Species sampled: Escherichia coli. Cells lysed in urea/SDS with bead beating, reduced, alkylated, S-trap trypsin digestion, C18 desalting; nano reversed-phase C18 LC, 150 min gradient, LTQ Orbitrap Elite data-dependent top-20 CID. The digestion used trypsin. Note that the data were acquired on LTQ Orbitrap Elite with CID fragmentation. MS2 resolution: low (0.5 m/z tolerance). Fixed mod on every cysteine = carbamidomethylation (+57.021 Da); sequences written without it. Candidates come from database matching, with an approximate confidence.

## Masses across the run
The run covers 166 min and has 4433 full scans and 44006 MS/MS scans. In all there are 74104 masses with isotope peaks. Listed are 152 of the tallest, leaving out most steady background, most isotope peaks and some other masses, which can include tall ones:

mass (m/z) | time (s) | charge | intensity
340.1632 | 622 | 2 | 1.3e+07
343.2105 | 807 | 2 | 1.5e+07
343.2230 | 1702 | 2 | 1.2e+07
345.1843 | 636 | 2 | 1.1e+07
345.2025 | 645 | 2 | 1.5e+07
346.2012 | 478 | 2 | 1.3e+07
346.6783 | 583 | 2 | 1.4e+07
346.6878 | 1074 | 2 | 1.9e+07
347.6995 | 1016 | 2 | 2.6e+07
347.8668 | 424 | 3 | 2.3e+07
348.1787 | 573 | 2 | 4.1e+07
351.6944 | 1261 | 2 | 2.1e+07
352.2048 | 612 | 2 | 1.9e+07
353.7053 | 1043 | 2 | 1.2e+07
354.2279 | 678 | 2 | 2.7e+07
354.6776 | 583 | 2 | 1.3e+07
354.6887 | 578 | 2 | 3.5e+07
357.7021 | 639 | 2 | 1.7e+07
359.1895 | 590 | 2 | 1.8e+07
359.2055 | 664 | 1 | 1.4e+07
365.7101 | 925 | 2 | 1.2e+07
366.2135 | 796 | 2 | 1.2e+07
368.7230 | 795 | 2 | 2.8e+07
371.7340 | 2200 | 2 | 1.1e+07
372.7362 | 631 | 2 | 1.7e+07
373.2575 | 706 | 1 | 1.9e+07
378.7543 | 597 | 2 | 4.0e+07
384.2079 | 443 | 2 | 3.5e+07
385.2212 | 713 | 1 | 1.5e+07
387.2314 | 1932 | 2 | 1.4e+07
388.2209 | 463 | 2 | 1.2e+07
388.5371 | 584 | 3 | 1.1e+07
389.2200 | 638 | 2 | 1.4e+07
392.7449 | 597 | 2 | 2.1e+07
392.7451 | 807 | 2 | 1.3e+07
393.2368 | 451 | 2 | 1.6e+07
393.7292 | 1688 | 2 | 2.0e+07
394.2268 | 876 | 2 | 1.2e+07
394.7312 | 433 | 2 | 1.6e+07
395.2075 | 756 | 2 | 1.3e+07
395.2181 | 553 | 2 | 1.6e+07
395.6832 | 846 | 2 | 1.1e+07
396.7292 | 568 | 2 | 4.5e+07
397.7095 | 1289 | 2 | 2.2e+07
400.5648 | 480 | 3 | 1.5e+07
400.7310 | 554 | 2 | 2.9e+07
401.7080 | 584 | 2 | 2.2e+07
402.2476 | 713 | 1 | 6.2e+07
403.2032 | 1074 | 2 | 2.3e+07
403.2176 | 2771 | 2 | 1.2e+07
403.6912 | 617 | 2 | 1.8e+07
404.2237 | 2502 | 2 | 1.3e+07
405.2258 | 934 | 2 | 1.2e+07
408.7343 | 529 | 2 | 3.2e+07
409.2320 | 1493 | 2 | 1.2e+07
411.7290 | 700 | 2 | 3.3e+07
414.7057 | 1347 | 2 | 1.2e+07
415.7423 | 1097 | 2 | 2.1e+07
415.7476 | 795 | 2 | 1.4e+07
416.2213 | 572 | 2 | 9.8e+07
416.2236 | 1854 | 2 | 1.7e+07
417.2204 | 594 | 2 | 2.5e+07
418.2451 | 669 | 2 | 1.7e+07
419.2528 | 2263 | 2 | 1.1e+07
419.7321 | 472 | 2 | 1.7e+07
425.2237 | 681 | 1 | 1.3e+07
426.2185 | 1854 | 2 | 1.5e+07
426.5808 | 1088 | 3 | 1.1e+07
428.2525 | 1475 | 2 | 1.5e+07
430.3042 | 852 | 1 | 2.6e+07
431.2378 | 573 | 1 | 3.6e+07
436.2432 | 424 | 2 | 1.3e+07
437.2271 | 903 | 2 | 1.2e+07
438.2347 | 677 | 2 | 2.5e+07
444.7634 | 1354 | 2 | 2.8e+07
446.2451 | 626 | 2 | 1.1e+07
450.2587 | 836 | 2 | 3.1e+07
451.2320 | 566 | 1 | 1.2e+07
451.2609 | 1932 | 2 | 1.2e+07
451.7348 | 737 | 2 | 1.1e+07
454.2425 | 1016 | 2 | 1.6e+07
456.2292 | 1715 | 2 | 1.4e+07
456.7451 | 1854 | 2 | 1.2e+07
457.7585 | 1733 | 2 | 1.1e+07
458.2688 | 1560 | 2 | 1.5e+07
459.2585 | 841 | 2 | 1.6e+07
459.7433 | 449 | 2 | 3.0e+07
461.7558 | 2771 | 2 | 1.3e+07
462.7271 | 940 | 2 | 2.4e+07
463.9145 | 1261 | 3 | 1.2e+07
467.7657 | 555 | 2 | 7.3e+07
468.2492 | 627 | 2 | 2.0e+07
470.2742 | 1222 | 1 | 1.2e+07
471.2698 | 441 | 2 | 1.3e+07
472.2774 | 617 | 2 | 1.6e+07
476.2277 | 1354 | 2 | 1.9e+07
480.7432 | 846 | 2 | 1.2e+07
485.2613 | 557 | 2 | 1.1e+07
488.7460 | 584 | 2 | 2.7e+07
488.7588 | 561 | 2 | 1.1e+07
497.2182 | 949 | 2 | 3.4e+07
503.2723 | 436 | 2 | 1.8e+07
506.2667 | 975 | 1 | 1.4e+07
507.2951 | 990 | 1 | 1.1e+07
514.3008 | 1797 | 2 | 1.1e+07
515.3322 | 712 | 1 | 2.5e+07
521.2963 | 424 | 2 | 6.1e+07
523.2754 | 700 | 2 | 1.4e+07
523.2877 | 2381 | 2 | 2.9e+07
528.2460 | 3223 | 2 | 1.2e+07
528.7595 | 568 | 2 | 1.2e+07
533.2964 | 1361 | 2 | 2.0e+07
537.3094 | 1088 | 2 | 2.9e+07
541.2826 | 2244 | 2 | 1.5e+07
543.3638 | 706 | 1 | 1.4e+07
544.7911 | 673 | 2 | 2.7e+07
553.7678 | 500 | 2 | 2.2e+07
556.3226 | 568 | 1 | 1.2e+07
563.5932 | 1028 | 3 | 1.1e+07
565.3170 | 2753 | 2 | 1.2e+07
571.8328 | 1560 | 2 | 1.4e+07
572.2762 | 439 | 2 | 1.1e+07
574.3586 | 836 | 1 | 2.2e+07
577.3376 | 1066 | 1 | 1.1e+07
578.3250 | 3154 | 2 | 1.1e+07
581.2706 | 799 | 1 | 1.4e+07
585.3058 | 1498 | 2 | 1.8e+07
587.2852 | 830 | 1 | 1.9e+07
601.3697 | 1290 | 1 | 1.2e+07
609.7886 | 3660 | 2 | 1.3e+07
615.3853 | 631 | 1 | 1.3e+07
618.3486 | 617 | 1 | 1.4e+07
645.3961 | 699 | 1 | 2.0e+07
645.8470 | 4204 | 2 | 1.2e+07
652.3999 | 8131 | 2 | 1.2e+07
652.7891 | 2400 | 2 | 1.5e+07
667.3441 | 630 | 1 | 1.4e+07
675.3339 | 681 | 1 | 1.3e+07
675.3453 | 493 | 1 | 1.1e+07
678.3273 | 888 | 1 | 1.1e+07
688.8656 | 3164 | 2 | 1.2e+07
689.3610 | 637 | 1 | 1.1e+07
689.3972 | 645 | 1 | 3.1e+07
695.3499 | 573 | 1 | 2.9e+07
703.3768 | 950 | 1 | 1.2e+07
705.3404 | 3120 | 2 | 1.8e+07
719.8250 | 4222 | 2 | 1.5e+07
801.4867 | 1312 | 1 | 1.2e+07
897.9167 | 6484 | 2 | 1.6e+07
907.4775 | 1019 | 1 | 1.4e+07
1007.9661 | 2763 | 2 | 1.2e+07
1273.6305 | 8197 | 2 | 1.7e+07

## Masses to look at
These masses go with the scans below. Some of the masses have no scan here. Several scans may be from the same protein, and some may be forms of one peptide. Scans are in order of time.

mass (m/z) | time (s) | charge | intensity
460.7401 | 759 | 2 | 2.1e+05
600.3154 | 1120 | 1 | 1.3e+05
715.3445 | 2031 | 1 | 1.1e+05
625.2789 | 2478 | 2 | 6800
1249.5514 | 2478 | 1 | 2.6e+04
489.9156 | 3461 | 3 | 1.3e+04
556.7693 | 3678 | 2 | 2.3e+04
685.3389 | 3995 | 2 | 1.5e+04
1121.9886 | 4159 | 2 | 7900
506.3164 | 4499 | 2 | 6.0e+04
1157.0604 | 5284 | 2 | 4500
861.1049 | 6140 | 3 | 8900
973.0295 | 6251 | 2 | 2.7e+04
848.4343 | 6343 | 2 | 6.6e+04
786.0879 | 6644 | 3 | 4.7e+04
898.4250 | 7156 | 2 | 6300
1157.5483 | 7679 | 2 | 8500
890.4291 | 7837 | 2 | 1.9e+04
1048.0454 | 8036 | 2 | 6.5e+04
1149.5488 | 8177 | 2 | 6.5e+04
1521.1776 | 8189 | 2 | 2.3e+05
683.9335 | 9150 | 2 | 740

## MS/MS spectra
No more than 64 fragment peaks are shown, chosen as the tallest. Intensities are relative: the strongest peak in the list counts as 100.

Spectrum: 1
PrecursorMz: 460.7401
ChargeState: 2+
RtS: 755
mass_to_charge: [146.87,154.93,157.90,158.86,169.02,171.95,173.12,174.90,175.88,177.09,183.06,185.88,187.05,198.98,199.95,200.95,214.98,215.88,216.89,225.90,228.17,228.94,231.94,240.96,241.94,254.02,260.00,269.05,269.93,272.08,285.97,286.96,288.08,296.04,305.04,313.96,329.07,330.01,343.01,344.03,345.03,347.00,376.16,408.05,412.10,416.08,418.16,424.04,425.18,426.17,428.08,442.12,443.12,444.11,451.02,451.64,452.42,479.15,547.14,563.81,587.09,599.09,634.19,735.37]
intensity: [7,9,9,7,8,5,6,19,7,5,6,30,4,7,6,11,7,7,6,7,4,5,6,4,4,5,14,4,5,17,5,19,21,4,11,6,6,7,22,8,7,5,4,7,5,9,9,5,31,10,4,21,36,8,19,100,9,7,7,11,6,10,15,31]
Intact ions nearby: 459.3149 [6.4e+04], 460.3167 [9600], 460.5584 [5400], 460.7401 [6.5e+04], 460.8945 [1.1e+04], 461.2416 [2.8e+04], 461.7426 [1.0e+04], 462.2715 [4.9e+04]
Candidates, best first:
  ANTSEIGTK - 0.99
Peak identities:
| m/z | ion |
|---|---|
| 157.90 | a2 |
| 169.02 | b2-NH3 |
| 185.88 | b2 |
| 269.05 | b3-H2O |
| 269.93 | b3-NH3 |
| 286.96 | b3 |
| 288.08 | y3-NH3 |
| 305.04 | y3 |
| 418.16 | y4 |
| 425.18 | y8++ |
| 451.64 | parent-H2O++ |
| 547.14 | y5 |
| 599.09 | b6-NH3 |
| 634.19 | y6 |
| 735.37 | y7 |

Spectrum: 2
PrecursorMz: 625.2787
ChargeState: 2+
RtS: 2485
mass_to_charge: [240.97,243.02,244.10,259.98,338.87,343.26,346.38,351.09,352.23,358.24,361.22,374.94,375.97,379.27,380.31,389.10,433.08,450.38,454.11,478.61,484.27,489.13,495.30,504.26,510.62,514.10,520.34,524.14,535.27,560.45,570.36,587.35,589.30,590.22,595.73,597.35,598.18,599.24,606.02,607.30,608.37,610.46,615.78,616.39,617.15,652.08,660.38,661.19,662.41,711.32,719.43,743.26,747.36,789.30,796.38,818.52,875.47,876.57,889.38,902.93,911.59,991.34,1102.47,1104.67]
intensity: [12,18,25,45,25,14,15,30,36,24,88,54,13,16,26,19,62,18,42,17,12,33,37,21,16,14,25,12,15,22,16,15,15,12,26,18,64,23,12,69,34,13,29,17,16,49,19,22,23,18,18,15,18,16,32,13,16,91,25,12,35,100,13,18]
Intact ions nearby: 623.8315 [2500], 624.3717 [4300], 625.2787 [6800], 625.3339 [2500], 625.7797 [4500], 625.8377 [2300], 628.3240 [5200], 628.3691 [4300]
Candidates, best first:
  (pyro)-QVQDGSYQGER - 0.99
Peak identities:
| m/z | ion |
|---|---|
| 361.22 | y3 |
| 454.11 | b4 |
| 489.13 | y4 |
| 520.34 | y9++ |
| 598.18 | b6 |
| 599.24 | b6 isotope |
| 616.39 | parent-H2O++ |
| 652.08 | y5 |
| 743.26 | b7-H2O |
| 796.38 | y7 |
| 889.38 | b8 |
| 911.59 | y8 |

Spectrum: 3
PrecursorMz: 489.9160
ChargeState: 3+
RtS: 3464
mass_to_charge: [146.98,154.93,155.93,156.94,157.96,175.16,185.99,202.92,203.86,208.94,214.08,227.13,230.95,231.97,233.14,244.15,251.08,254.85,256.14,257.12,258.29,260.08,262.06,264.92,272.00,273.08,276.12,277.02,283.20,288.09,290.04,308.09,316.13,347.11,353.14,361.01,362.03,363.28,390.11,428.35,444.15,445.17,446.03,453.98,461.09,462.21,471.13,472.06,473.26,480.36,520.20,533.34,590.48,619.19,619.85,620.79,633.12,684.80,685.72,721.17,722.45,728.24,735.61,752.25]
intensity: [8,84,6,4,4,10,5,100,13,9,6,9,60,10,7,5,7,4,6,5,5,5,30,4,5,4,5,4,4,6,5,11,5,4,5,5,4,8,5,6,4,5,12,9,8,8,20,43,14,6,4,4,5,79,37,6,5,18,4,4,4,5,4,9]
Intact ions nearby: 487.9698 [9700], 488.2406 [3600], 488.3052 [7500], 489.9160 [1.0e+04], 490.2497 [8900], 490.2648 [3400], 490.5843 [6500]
Candidates, best first:
  VMGDGERQFSTLK - 0.99
Peak identities:
| m/z | ion |
|---|---|
| 146.98 | y1 |
| 202.92 | a2 |
| 230.95 | b2 |
| 288.09 | b3 |
| 533.34 | y9++ |
| 619.19 | y11++ |
| 684.80 | y12++ |

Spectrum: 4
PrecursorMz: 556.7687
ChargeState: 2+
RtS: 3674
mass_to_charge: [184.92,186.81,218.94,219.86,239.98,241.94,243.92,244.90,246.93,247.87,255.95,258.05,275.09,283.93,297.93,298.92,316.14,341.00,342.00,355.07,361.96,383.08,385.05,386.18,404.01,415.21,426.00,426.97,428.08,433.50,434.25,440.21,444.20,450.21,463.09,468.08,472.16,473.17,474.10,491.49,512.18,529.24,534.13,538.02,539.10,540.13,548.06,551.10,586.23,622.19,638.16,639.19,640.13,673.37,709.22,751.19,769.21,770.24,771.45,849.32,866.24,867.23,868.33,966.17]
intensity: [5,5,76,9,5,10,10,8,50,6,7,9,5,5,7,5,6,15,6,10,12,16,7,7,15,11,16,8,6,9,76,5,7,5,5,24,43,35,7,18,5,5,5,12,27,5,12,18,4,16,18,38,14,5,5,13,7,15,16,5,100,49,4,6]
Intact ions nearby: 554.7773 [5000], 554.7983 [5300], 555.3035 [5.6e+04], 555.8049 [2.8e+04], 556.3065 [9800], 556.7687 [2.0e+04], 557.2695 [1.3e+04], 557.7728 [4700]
Candidates, best first:
  FVDEAFEQK - 0.99
Peak identities:
| m/z | ion |
|---|---|
| 218.94 | a2 |
| 246.93 | b2 |
| 258.05 | y2-NH3 |
| 275.09 | y2 |
| 361.96 | b3 |
| 404.01 | y3 |
| 433.50 | y7++ |
| 463.09 | a4 |
| 551.10 | y4 |
| 622.19 | y5 |
| 709.22 | b6 |
| 751.19 | y6 |
| 866.24 | y7 |
| 867.23 | y7 isotope |
| 966.17 | b8 |

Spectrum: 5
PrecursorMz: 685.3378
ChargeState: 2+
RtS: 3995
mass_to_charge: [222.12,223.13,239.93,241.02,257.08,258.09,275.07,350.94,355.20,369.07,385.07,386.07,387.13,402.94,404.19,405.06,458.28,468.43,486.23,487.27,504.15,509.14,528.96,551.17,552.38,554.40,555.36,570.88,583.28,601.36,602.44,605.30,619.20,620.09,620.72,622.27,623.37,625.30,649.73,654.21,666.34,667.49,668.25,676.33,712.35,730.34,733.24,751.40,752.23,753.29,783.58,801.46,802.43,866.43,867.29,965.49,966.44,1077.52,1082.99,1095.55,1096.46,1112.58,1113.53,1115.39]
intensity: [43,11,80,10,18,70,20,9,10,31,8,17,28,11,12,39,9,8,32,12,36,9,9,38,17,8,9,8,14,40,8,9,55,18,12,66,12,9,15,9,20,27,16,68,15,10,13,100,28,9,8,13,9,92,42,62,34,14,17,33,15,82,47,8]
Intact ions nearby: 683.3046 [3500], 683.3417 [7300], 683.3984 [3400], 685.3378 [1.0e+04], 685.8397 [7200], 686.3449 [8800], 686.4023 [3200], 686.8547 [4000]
Against scan 4, this peptide measures about 257.14 Da heavier. Shared peaks include that scan's y2, y3, y4, y5, y6 and y7. Moved by the same mass: that scan's b2 to 504.15 (b4 here), b3 to 619.20 (b5 here).
Candidates, best first:
  EKFVDEAFEQK - 0.99
Peak identities:
| m/z | ion |
|---|---|
| 257.08 | y2-H2O |
| 258.09 | b2 |
| 275.07 | y2 |
| 386.07 | y3-H2O |
| 387.13 | b3-H2O or y3-NH3 |
| 404.19 | y3 |
| 405.06 | b3 |
| 486.23 | b4-H2O |
| 504.15 | b4 |
| 551.17 | y4 |
| 605.30 | y5-NH3 |
| 619.20 | b5 |
| 620.09 | b5 isotope |
| 620.72 | y10++ |
| 622.27 | y5 |
| 623.37 | y5 isotope |
| 676.33 | parent-H2O++ |
| 730.34 | b6-H2O |
| 733.24 | y6-H2O |
| 751.40 | y6 |
| 752.23 | y6 isotope |
| 801.46 | b7-H2O |
| 866.43 | y7 |
| 867.29 | y7 isotope |
| 965.49 | y8 |
| 1077.52 | b9-H2O |
| 1095.55 | b9 |
| 1096.46 | b9 isotope |
| 1112.58 | y9 |
| 1113.53 | y9 isotope |

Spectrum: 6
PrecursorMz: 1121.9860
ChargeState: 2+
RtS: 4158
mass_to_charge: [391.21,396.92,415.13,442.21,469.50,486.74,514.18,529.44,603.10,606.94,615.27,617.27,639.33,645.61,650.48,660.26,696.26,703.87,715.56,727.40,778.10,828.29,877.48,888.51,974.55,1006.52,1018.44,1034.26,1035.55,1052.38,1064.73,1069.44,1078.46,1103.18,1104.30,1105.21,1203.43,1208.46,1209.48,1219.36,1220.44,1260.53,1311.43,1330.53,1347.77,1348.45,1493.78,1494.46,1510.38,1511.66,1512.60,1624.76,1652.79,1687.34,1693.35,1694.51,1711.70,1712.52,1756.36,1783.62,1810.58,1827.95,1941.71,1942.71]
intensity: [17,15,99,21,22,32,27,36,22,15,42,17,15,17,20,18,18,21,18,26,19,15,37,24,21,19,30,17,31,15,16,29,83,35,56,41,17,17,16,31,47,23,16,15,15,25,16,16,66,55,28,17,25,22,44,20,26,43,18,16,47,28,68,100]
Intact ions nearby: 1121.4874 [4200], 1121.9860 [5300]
Candidates, best first:
  SDETVSLYQNADDCSAAN(deam)PGK - 0.65
  SDETVSLYQN(deam)ADDCSAANPGK - 0.20
The site of the modification is ambiguous.
Peak identities under the best match:
| m/z | ion |
|---|---|
| 415.13 | b4-H2O |
| 514.18 | b5-H2O |
| 877.48 | b8-H2O |
| 1006.52 | b9-NH3 |
| 1035.55 | y10 |
| 1069.44 | y20-H2O++ |
| 1078.46 | y20++ |
| 1203.43 | y12-NH3 |
| 1208.46 | b11 |
| 1209.48 | b11 isotope |
| 1220.44 | y12 |
| 1330.53 | y13-H2O |
| 1348.45 | y13 |
| 1494.46 | y14-NH3 |
| 1511.66 | y14 |
| 1512.60 | y14 isotope |
| 1624.76 | y15 |
| 1711.70 | y16 |
| 1810.58 | y17 |
| 1827.95 | b17 |
| 1942.71 | b18 |

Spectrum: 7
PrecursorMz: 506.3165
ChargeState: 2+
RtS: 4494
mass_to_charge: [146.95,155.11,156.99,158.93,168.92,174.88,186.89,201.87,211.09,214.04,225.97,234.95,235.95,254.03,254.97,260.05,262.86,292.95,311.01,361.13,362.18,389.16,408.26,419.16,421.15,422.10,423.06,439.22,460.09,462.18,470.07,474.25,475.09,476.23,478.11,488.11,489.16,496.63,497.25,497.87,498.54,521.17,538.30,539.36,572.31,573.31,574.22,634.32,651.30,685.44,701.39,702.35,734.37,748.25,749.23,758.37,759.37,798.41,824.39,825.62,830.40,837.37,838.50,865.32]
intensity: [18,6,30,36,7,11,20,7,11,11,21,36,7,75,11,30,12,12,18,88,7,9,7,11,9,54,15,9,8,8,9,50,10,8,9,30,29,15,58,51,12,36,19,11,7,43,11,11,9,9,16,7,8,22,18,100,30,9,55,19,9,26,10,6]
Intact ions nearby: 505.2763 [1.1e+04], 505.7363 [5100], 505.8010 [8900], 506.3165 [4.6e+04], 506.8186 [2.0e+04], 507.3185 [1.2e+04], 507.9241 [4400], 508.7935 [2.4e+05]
Candidates, best first:
  VNIINTPIK - 0.90
Peak identities:
| m/z | ion |
|---|---|
| 146.95 | y1 |
| 214.04 | b2 |
| 260.05 | y2 |
| 497.25 | parent-H2O++ |
| 572.31 | y5 |
| 685.44 | y6 |
| 734.37 | b7-H2O |
| 798.41 | y7 |
| 865.32 | b8 |

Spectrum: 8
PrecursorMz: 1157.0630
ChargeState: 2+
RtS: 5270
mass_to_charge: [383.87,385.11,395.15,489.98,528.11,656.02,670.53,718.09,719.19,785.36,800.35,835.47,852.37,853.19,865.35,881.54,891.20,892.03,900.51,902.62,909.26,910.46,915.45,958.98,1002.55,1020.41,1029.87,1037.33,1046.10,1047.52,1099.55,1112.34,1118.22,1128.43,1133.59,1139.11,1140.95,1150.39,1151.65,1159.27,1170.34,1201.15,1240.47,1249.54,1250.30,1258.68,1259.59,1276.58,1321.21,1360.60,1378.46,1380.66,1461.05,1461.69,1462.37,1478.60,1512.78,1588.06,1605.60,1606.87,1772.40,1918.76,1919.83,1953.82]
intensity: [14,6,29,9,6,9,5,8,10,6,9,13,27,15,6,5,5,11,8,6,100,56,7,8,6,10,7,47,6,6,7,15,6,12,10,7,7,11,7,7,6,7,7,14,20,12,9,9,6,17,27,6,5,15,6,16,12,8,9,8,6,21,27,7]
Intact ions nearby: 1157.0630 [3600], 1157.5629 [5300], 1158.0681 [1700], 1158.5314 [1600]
Candidates, best first:
  DTFNTEQVEVIKGPSGTDYGR - 0.99
Peak identities:
| m/z | ion |
|---|---|
| 395.15 | y3 |
| 852.37 | y8 |
| 853.19 | y8 isotope |
| 891.20 | y9-H2O |
| 909.26 | y9 |
| 1020.41 | y10-NH3 |
| 1037.33 | y10 |
| 1047.52 | b9-NH3 |
| 1099.55 | y20++ |
| 1150.39 | y11 |
| 1249.54 | y12 |
| 1276.58 | b11 |
| 1360.60 | y13-H2O |
| 1378.46 | y13 |
| 1461.69 | b13 |
| 1605.60 | y15 |
| 1918.76 | b18 |
| 1919.83 | b18 isotope |

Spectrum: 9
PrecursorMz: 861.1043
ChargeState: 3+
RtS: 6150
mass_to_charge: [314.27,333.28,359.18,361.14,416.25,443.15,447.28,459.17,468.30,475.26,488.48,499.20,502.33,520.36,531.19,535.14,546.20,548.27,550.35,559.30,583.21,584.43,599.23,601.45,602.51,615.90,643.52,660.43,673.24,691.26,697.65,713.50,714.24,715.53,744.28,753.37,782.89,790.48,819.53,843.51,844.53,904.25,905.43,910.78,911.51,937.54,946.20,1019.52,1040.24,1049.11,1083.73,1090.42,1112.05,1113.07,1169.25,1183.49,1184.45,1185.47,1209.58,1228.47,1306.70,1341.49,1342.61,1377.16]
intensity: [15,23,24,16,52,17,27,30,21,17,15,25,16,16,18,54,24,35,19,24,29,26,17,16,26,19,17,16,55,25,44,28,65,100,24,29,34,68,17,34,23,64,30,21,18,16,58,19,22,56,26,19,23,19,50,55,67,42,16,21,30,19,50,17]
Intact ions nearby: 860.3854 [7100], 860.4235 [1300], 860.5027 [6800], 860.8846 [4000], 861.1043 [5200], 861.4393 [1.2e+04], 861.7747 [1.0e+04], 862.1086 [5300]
Candidates, best first:
  LMGGGAGFAQQPLFSSKNPASPAYGK - 0.90
Peak identities:
| m/z | ion |
|---|---|
| 359.18 | b4 |
| 416.25 | b5 |
| 459.17 | a6 |
| 535.14 | y5 |
| 673.24 | b8-H2O |
| 691.26 | b8 |
| 744.28 | b9-H2O |
| 782.89 | y15++ |
| 790.48 | y8 |
| 904.25 | y9 |
| 905.43 | y9 isotope |
| 910.78 | y17++ |
| 946.20 | y18++ |
| 1019.52 | y19++ |
| 1083.73 | y21++ |
| 1112.05 | y22++ |
| 1169.25 | y24++ |
| 1228.47 | b13 |

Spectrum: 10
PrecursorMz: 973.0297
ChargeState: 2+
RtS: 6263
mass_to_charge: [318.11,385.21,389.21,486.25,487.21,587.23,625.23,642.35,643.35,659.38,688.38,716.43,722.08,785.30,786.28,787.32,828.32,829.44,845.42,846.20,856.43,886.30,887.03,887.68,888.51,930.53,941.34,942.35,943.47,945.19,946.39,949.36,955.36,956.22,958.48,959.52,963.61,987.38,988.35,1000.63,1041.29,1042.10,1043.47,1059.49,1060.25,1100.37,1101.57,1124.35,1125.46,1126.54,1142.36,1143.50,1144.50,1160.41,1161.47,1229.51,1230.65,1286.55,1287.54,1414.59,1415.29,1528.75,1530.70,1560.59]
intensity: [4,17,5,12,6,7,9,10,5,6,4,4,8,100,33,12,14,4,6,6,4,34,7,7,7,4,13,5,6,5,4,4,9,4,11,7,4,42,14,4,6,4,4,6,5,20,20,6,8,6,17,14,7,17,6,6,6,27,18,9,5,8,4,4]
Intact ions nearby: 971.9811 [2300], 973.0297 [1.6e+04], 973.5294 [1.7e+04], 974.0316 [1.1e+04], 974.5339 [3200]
Candidates, best first:
  LGFVNQGEITTPTTTPIR - 0.99
Peak identities:
| m/z | ion |
|---|---|
| 318.11 | b3 |
| 385.21 | y3 |
| 389.21 | a4 |
| 486.25 | y4 |
| 587.23 | y5 |
| 642.35 | b6-NH3 |
| 643.35 | b6-NH3 isotope |
| 659.38 | b6 |
| 785.30 | y7 |
| 786.28 | y7 isotope |
| 828.32 | b8-NH3 |
| 829.44 | b8-NH3 isotope |
| 845.42 | b8 |
| 886.30 | y8 |
| 941.34 | b9-NH3 |
| 942.35 | b9-NH3 isotope |
| 958.48 | b9 |
| 959.52 | b9 isotope |
| 987.38 | y9 |
| 988.35 | y9 isotope |
| 1041.29 | b10-H2O |
| 1042.10 | b10-H2O isotope |
| 1059.49 | b10 |
| 1100.37 | y10 |
| 1142.36 | b11-H2O |
| 1160.41 | b11 |
| 1161.47 | b11 isotope |
| 1286.55 | y12 |
| 1287.54 | y12 isotope |
| 1414.59 | y13 |
| 1528.75 | y14 |
| 1560.59 | b15 |

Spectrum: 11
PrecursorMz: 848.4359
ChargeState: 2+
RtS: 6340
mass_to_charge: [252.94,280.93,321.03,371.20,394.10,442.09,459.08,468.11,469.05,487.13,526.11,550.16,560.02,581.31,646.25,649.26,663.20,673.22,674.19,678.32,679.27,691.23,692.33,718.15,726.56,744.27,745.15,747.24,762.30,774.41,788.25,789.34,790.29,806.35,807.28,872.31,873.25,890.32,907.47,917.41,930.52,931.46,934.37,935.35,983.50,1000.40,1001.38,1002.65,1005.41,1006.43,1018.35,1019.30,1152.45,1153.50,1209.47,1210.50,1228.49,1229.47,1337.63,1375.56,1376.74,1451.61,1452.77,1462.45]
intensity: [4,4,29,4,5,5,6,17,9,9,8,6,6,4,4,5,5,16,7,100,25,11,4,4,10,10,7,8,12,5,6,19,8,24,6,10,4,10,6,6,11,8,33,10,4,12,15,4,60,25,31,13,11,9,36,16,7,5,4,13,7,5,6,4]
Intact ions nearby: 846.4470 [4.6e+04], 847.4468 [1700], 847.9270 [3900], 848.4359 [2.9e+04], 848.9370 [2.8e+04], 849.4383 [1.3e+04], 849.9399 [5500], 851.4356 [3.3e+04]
Relative to scan 9, this peptide measures about 885.43 Da lighter. Shared peaks include scan 9's b8 and b13. Moved by the same mass, divided by the ion's charge: scan 9's y24++ to 726.56 (y15++ here).
Candidates, best first:
  LMGGGAGFAQQPLFSSK - 0.99
Peak identities:
| m/z | ion |
|---|---|
| 321.03 | y3 |
| 459.08 | a6 |
| 468.11 | y4 |
| 487.13 | b6 |
| 526.11 | b7-H2O |
| 581.31 | y5 |
| 663.20 | a8 |
| 673.22 | b8-H2O |
| 678.32 | y6 |
| 679.27 | y6 isotope |
| 691.23 | b8 |
| 692.33 | b8 isotope |
| 726.56 | y15++ |
| 744.27 | b9-H2O |
| 762.30 | b9 |
| 788.25 | y7-H2O |
| 789.34 | y7-NH3 |
| 790.29 | y7-NH3 isotope |
| 806.35 | y7 |
| 807.28 | y7 isotope |
| 872.31 | b10-H2O |
| 890.32 | b10 |
| 917.41 | y8-NH3 |
| 934.37 | y8 |
| 935.35 | y8 isotope |
| 1000.40 | b11-H2O |
| 1001.38 | b11-NH3 |
| 1005.41 | y9 |
| 1006.43 | y9 isotope |
| 1018.35 | b11 |
| 1019.30 | b11 isotope |
| 1152.45 | y10 |
| 1153.50 | y10 isotope |
| 1209.47 | y11 |
| 1228.49 | b13 |
| 1229.47 | b13 isotope |
| 1337.63 | y13 |
| 1375.56 | b14 |
| 1376.74 | b14 isotope |
| 1451.61 | y15 |
| 1452.77 | y15 isotope |
| 1462.45 | b15 |

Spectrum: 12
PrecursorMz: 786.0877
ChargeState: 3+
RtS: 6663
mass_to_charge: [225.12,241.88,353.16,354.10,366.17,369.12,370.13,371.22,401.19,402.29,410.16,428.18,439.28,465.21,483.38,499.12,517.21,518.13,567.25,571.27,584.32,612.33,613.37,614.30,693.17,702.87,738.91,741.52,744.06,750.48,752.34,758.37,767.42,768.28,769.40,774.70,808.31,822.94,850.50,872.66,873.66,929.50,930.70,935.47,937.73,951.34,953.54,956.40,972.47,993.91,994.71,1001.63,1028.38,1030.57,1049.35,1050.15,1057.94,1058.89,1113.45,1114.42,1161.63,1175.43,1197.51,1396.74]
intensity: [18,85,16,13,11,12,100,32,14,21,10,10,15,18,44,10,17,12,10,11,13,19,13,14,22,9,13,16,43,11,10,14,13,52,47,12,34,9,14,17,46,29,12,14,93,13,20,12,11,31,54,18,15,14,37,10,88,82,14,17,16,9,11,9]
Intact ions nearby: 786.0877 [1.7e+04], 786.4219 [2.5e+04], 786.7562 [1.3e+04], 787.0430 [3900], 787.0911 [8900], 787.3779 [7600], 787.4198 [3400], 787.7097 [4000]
Candidates, best first:
  LQQIEEETGLTIEQVKDINR - 0.99
Peak identities:
| m/z | ion |
|---|---|
| 225.12 | b2-NH3 |
| 353.16 | b3-NH3 |
| 370.13 | b3 |
| 371.22 | b3 isotope |
| 402.29 | y3 |
| 465.21 | b4-H2O |
| 483.38 | b4 |
| 517.21 | y4 |
| 571.27 | b10++ |
| 584.32 | a5 |
| 612.33 | b5 |
| 741.52 | b6 |
| 744.06 | y13++ |
| 808.31 | y14++ |
| 872.66 | y7 |
| 937.73 | y16++ |
| 953.54 | b8-H2O |
| 993.91 | y17++ |
| 1001.63 | y8 |
| 1028.38 | b9 |
| 1057.94 | y18++ |
| 1114.42 | y9 |

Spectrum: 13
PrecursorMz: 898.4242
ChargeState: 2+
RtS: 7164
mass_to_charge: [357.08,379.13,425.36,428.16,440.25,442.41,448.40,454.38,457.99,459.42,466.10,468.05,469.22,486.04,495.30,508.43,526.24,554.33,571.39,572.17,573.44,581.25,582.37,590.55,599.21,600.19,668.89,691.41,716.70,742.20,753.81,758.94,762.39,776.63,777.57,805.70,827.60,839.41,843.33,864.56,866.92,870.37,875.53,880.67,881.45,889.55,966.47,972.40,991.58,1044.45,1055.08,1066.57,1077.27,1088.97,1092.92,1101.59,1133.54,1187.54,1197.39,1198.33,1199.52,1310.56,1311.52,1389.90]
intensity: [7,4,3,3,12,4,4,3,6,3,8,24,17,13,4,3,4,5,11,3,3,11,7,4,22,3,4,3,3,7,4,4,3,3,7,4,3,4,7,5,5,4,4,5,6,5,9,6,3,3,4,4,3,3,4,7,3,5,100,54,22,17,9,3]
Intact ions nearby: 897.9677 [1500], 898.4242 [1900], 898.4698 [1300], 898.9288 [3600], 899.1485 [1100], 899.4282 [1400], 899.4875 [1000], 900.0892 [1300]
Candidates, best first:
  ELGWLPQETFESGM(ox)R - 0.99
Peak identities:
| m/z | ion |
|---|---|
| 379.13 | y3 |
| 466.10 | y4 |
| 468.05 | b4-H2O |
| 486.04 | b4 |
| 581.25 | b5-H2O |
| 599.21 | b5 |
| 600.19 | b5 isotope |
| 742.20 | y6 |
| 843.33 | y7 |
| 972.40 | y8 |
| 1197.39 | y10 |
| 1198.33 | y10 isotope |
| 1310.56 | y11 |
| 1311.52 | y11 isotope |

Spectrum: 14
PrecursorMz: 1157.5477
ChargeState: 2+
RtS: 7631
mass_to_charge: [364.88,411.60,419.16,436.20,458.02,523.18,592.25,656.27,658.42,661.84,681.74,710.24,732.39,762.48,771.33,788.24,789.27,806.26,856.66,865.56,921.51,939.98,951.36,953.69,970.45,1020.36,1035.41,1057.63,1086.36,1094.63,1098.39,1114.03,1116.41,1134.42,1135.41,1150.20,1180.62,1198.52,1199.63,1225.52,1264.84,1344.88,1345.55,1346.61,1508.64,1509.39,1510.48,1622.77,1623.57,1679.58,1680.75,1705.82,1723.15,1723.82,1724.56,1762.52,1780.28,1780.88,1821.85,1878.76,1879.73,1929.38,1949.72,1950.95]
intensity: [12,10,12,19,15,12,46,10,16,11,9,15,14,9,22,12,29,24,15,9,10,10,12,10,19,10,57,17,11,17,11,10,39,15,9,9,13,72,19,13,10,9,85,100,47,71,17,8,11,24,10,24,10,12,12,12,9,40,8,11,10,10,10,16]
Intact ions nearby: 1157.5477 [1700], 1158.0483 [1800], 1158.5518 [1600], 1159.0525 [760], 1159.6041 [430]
Candidates, best first:
  SNYAVTGLYFYDNDVVQM(ox)AK - 0.99
Peak identities:
| m/z | ion |
|---|---|
| 419.16 | b4-NH3 |
| 436.20 | b4 |
| 592.25 | y5 |
| 788.24 | b8-H2O |
| 789.27 | b8-NH3 |
| 806.26 | y7 or b8 |
| 939.98 | y16++ |
| 951.36 | b9-H2O |
| 1035.41 | y9 |
| 1098.39 | b10-H2O |
| 1114.03 | y19++ |
| 1116.41 | b10 |
| 1198.52 | y10 |
| 1199.63 | y10 isotope |
| 1345.55 | y11 |
| 1508.64 | y12 |
| 1623.57 | b14 |
| 1821.85 | b16 |
| 1878.76 | y16 |
| 1879.73 | y16 isotope |
| 1949.72 | b17 or y17 |

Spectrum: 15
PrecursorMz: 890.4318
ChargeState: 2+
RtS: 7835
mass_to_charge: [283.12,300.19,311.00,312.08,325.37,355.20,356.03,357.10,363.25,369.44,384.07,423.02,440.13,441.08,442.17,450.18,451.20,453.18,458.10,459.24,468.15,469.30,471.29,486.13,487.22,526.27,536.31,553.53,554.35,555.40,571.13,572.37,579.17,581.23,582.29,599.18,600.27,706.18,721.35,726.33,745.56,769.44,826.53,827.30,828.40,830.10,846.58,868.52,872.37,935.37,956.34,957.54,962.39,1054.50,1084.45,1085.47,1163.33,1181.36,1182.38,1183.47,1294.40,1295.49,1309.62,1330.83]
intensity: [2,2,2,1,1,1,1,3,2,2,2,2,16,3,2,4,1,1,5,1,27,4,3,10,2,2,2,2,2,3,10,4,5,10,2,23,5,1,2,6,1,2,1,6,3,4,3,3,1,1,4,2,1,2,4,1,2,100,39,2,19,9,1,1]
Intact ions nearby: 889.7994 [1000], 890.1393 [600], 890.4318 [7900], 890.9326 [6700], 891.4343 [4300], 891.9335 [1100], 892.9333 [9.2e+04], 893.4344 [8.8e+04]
Against scan 13, the neutral mass is about 15.98 Da lighter. Recurring here: scan 13's b4 and b5. Moved by the same mass: that scan's y3 to 363.25, y4 to 450.18, y6 to 726.33, y7 to 827.30, y8 to 956.34.
Candidates, best first:
  ELGWLPQETFESGMR - 0.99
Peak identities:
| m/z | ion |
|---|---|
| 300.19 | b3 |
| 363.25 | y3 |
| 450.18 | y4 |
| 451.20 | y4 isotope |
| 458.10 | a4 |
| 468.15 | b4-H2O |
| 469.30 | b4-H2O isotope |
| 486.13 | b4 |
| 487.22 | b4 isotope |
| 571.13 | a5 |
| 579.17 | y5 |
| 581.23 | b5-H2O |
| 582.29 | b5-H2O isotope |
| 599.18 | b5 |
| 600.27 | b5 isotope |
| 726.33 | y6 |
| 827.30 | y7 |
| 828.40 | y7 isotope |
| 935.37 | b8-H2O |
| 956.34 | y8 |
| 957.54 | y8 isotope |
| 1084.45 | y9 |
| 1085.47 | y9 isotope |
| 1181.36 | y10 |
| 1182.38 | y10 isotope |
| 1294.40 | y11 |
| 1295.49 | y11 isotope |

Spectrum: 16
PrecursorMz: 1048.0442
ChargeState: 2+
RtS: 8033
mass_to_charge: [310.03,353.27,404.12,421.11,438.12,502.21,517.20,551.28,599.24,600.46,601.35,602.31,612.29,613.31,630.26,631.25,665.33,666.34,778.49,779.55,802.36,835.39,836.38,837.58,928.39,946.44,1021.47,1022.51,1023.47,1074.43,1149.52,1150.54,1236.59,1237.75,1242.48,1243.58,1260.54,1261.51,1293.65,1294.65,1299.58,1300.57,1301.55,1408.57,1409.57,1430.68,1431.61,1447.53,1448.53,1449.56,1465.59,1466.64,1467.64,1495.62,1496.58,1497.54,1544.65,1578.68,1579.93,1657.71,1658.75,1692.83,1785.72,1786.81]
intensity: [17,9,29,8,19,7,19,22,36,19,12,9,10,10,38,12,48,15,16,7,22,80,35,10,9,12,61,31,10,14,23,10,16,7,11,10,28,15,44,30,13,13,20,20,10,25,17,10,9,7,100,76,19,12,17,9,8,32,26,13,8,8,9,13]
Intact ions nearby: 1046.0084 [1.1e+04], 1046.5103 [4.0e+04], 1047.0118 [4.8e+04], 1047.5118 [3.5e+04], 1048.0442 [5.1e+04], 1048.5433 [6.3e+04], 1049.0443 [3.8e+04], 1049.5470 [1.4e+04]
Candidates, best first:
  FQQLLGDGSQWGLNLQYK - 0.99
Peak identities:
| m/z | ion |
|---|---|
| 310.03 | y2 |
| 404.12 | b3 |
| 421.11 | y3-NH3 |
| 438.12 | y3 |
| 502.21 | y8-H2O++ |
| 517.20 | b4 |
| 551.28 | y4 |
| 612.29 | b5-H2O |
| 613.31 | b5-NH3 |
| 630.26 | b5 |
| 631.25 | b5 isotope |
| 665.33 | y5 |
| 666.34 | y5 isotope |
| 778.49 | y6 |
| 779.55 | y6 isotope |
| 802.36 | b7 |
| 835.39 | y7 |
| 836.38 | y7 isotope |
| 928.39 | b9-H2O |
| 946.44 | b9 |
| 1021.47 | y8 |
| 1022.51 | y8 isotope |
| 1074.43 | b10 |
| 1149.52 | y9 |
| 1150.54 | y9 isotope |
| 1236.59 | y10 |
| 1237.75 | y10 isotope |
| 1242.48 | b11-H2O |
| 1243.58 | b11-H2O isotope |
| 1260.54 | b11 |
| 1261.51 | b11 isotope |
| 1293.65 | y11 |
| 1294.65 | y11 isotope |
| 1299.58 | b12-H2O |
| 1408.57 | y12 |
| 1409.57 | y12 isotope |
| 1430.68 | b13 |
| 1431.61 | b13 isotope |
| 1447.53 | y13-H2O |
| 1448.53 | y13-H2O isotope |
| 1465.59 | y13 |
| 1466.64 | y13 isotope |
| 1544.65 | b14 |
| 1578.68 | y14 |
| 1657.71 | b15 |
| 1658.75 | b15 isotope |
| 1785.72 | b16 |
| 1786.81 | b16 isotope |

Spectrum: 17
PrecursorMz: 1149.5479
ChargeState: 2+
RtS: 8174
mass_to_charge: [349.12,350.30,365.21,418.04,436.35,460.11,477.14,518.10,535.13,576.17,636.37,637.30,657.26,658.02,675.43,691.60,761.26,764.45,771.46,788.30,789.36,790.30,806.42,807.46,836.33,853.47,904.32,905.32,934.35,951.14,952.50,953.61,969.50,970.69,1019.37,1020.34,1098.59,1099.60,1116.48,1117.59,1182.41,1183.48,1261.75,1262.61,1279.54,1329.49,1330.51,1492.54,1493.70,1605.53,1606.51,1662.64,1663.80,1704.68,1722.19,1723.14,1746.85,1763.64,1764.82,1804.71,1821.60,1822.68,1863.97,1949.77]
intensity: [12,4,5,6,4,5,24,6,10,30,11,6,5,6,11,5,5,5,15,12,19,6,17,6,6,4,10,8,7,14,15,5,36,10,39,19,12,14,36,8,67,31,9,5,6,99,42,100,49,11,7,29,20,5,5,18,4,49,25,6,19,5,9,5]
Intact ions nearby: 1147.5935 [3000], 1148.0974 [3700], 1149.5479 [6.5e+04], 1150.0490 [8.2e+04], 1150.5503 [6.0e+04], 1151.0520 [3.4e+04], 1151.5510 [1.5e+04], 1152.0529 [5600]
Compared with scan 14, this peptide measures about 16.00 Da lighter. The peaks in common include that scan's b10 and b16. Shifted by that mass: scan 14's y5 to 576.17, y9 to 1019.37, y10 to 1182.41, y11 to 1329.49, y12 to 1492.54.
Candidates, best first:
  SNYAVTGLYFYDNDVVQMAK - 0.99
Peak identities:
| m/z | ion |
|---|---|
| 349.12 | y3 |
| 350.30 | y3 isotope |
| 365.21 | b3 |
| 418.04 | b4-H2O |
| 460.11 | y4-NH3 |
| 477.14 | y4 |
| 518.10 | b5-NH3 |
| 535.13 | b5 |
| 576.17 | y5 |
| 636.37 | b6 |
| 637.30 | b6 isotope |
| 657.26 | y6-H2O |
| 675.43 | y6 |
| 788.30 | b8-H2O |
| 789.36 | b8-NH3 |
| 790.30 | y7 |
| 806.42 | b8 |
| 807.46 | b8 isotope |
| 904.32 | y8 |
| 969.50 | b9 |
| 970.69 | b9 isotope |
| 1019.37 | y9 |
| 1020.34 | y9 isotope |
| 1116.48 | b10 |
| 1117.59 | b10 isotope |
| 1182.41 | y10 |
| 1183.48 | y10 isotope |
| 1279.54 | b11 |
| 1329.49 | y11 |
| 1330.51 | y11 isotope |
| 1492.54 | y12 |
| 1493.70 | y12 isotope |
| 1605.53 | b14-H2O or y13 |
| 1662.64 | y14 |
| 1663.80 | y14 isotope |
| 1704.68 | b15-H2O |
| 1763.64 | y15 |
| 1764.82 | y15 isotope |
| 1804.71 | b16-NH3 |
| 1821.60 | b16 |
| 1822.68 | b16 isotope |
| 1949.77 | b17 |

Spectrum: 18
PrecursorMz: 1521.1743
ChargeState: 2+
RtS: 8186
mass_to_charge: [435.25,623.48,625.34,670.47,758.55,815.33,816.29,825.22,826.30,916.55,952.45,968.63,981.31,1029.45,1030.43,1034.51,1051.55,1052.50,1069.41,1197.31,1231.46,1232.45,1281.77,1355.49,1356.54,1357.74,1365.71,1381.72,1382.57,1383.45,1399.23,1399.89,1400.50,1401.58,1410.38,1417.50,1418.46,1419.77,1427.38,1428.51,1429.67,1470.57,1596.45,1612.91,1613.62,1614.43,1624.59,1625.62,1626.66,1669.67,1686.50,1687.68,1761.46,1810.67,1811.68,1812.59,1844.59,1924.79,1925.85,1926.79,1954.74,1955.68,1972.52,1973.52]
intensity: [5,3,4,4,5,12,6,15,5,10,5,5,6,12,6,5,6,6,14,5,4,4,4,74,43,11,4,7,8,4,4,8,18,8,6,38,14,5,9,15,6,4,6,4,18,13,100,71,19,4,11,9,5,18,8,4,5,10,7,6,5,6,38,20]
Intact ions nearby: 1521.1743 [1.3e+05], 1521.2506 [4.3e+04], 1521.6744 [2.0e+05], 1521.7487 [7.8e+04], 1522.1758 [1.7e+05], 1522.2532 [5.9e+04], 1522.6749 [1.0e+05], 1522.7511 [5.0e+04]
Candidates, best first:
  ELLLSNPNSTPDFSVDDSEGVAETNEDF - 0.90
Peak identities:
| m/z | ion |
|---|---|
| 625.34 | y5 |
| 670.47 | b6 |
| 825.22 | y7 |
| 826.30 | y7 isotope |
| 981.31 | y9 |
| 1051.55 | b10-H2O |
| 1069.41 | b10 |
| 1197.31 | y11 |
| 1400.50 | a13 |
| 1427.38 | y13 |
| 1428.51 | b13 |
| 1429.67 | b13 isotope |
| 1596.45 | y15-NH3 |
| 1613.62 | y15 |
| 1614.43 | y15 isotope |
| 1844.59 | b17 |
| 1954.74 | y18-H2O |
| 1972.52 | y18 |
| 1973.52 | y18 isotope |

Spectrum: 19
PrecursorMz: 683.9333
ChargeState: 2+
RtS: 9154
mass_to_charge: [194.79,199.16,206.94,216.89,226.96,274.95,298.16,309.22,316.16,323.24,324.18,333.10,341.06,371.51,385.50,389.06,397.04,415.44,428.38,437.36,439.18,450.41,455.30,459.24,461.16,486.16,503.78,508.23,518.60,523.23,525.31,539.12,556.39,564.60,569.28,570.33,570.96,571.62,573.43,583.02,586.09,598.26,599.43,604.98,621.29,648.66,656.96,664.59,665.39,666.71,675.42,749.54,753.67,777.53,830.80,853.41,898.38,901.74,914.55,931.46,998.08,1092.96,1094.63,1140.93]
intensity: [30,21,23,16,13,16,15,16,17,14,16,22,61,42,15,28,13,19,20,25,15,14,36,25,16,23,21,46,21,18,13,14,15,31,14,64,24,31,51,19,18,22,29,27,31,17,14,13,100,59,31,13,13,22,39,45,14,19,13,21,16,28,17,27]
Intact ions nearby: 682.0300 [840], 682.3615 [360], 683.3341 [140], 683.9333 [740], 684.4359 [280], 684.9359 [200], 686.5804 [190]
Candidates, best first:
  LIPLMILNALAGK - 0.95
Peak identities:
| m/z | ion |
|---|---|
| 199.16 | a2 |
| 324.18 | b3 |
| 437.36 | b4 |
| 459.24 | y5 |
| 556.39 | y6-NH3 |
| 570.96 | y11++ |
| 573.43 | y6 |
| 1092.96 | b10 |
| 1140.93 | y11 |

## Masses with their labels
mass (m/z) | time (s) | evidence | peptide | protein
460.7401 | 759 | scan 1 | ANTSEIGTK | fiu
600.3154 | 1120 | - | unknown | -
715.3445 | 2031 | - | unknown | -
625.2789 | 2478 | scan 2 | (pyro)-QVQDGSYQGER | rffG
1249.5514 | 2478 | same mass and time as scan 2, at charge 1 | (pyro)-QVQDGSYQGER | rffG
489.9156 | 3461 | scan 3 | VMGDGERQFSTLK | asnA
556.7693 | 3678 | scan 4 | FVDEAFEQK | pcm
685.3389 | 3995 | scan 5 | EKFVDEAFEQK | pcm
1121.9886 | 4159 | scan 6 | SDETVSLYQNADDCSAAN(deam)PGK (site uncertain) | ygiB
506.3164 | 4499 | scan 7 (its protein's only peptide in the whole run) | VNIINTPIK | ycfS (rests on one peptide)
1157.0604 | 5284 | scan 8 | DTFNTEQVEVIKGPSGTDYGR | fiu
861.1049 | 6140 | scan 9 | LMGGGAGFAQQPLFSSKNPASPAYGK | ygiB
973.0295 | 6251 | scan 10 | LGFVNQGEITTPTTTPIR | fabY
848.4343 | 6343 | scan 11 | LMGGGAGFAQQPLFSSK | ygiB
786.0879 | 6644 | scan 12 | LQQIEEETGLTIEQVKDINR | rpoD
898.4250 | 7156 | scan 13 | ELGWLPQETFESGM(ox)R | rffG
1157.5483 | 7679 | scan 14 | SNYAVTGLYFYDNDVVQM(ox)AK | rfbA
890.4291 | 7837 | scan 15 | ELGWLPQETFESGMR | rffG
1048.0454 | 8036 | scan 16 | FQQLLGDGSQWGLNLQYK | rfbA
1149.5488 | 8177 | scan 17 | SNYAVTGLYFYDNDVVQMAK | rfbA
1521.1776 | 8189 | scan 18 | ELLLSNPNSTPDFSVDDSEGVAETNEDF | recA
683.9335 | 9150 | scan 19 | LIPLMILNALAGK | rffG

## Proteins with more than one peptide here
- Scans 1 and 8: 2 peptides of Catecholate siderophore receptor Fiu (fiu, P75780). These scans cover residues 143-163 and 566-574 of its 760 residues.
- Scans 2, 13, 15 and 19: 3 peptides of dTDP-glucose 4,6-dehydratase 2 (rffG, P27830). These scans cover residues 200-212, 311-325 and 340-350 of its 355 residues.
- Scans 4 and 5: 2 peptides of Protein-L-isoaspartate O-methyltransferase (pcm, P0A7A6). These scans cover residues 33-43 of its 208 residues.
- Scans 6, 9 and 11: 3 peptides of UPF0441 protein YgiB (ygiB, Q8XBP4). These scans cover residues 40-60 and 134-159 of its 223 residues.
- Scans 14, 16 and 17: 2 peptides of Glucose-1-phosphate thymidylyltransferase 1 (rfbA, P37744). These scans cover residues 64-81 and 169-188 of its 293 residues.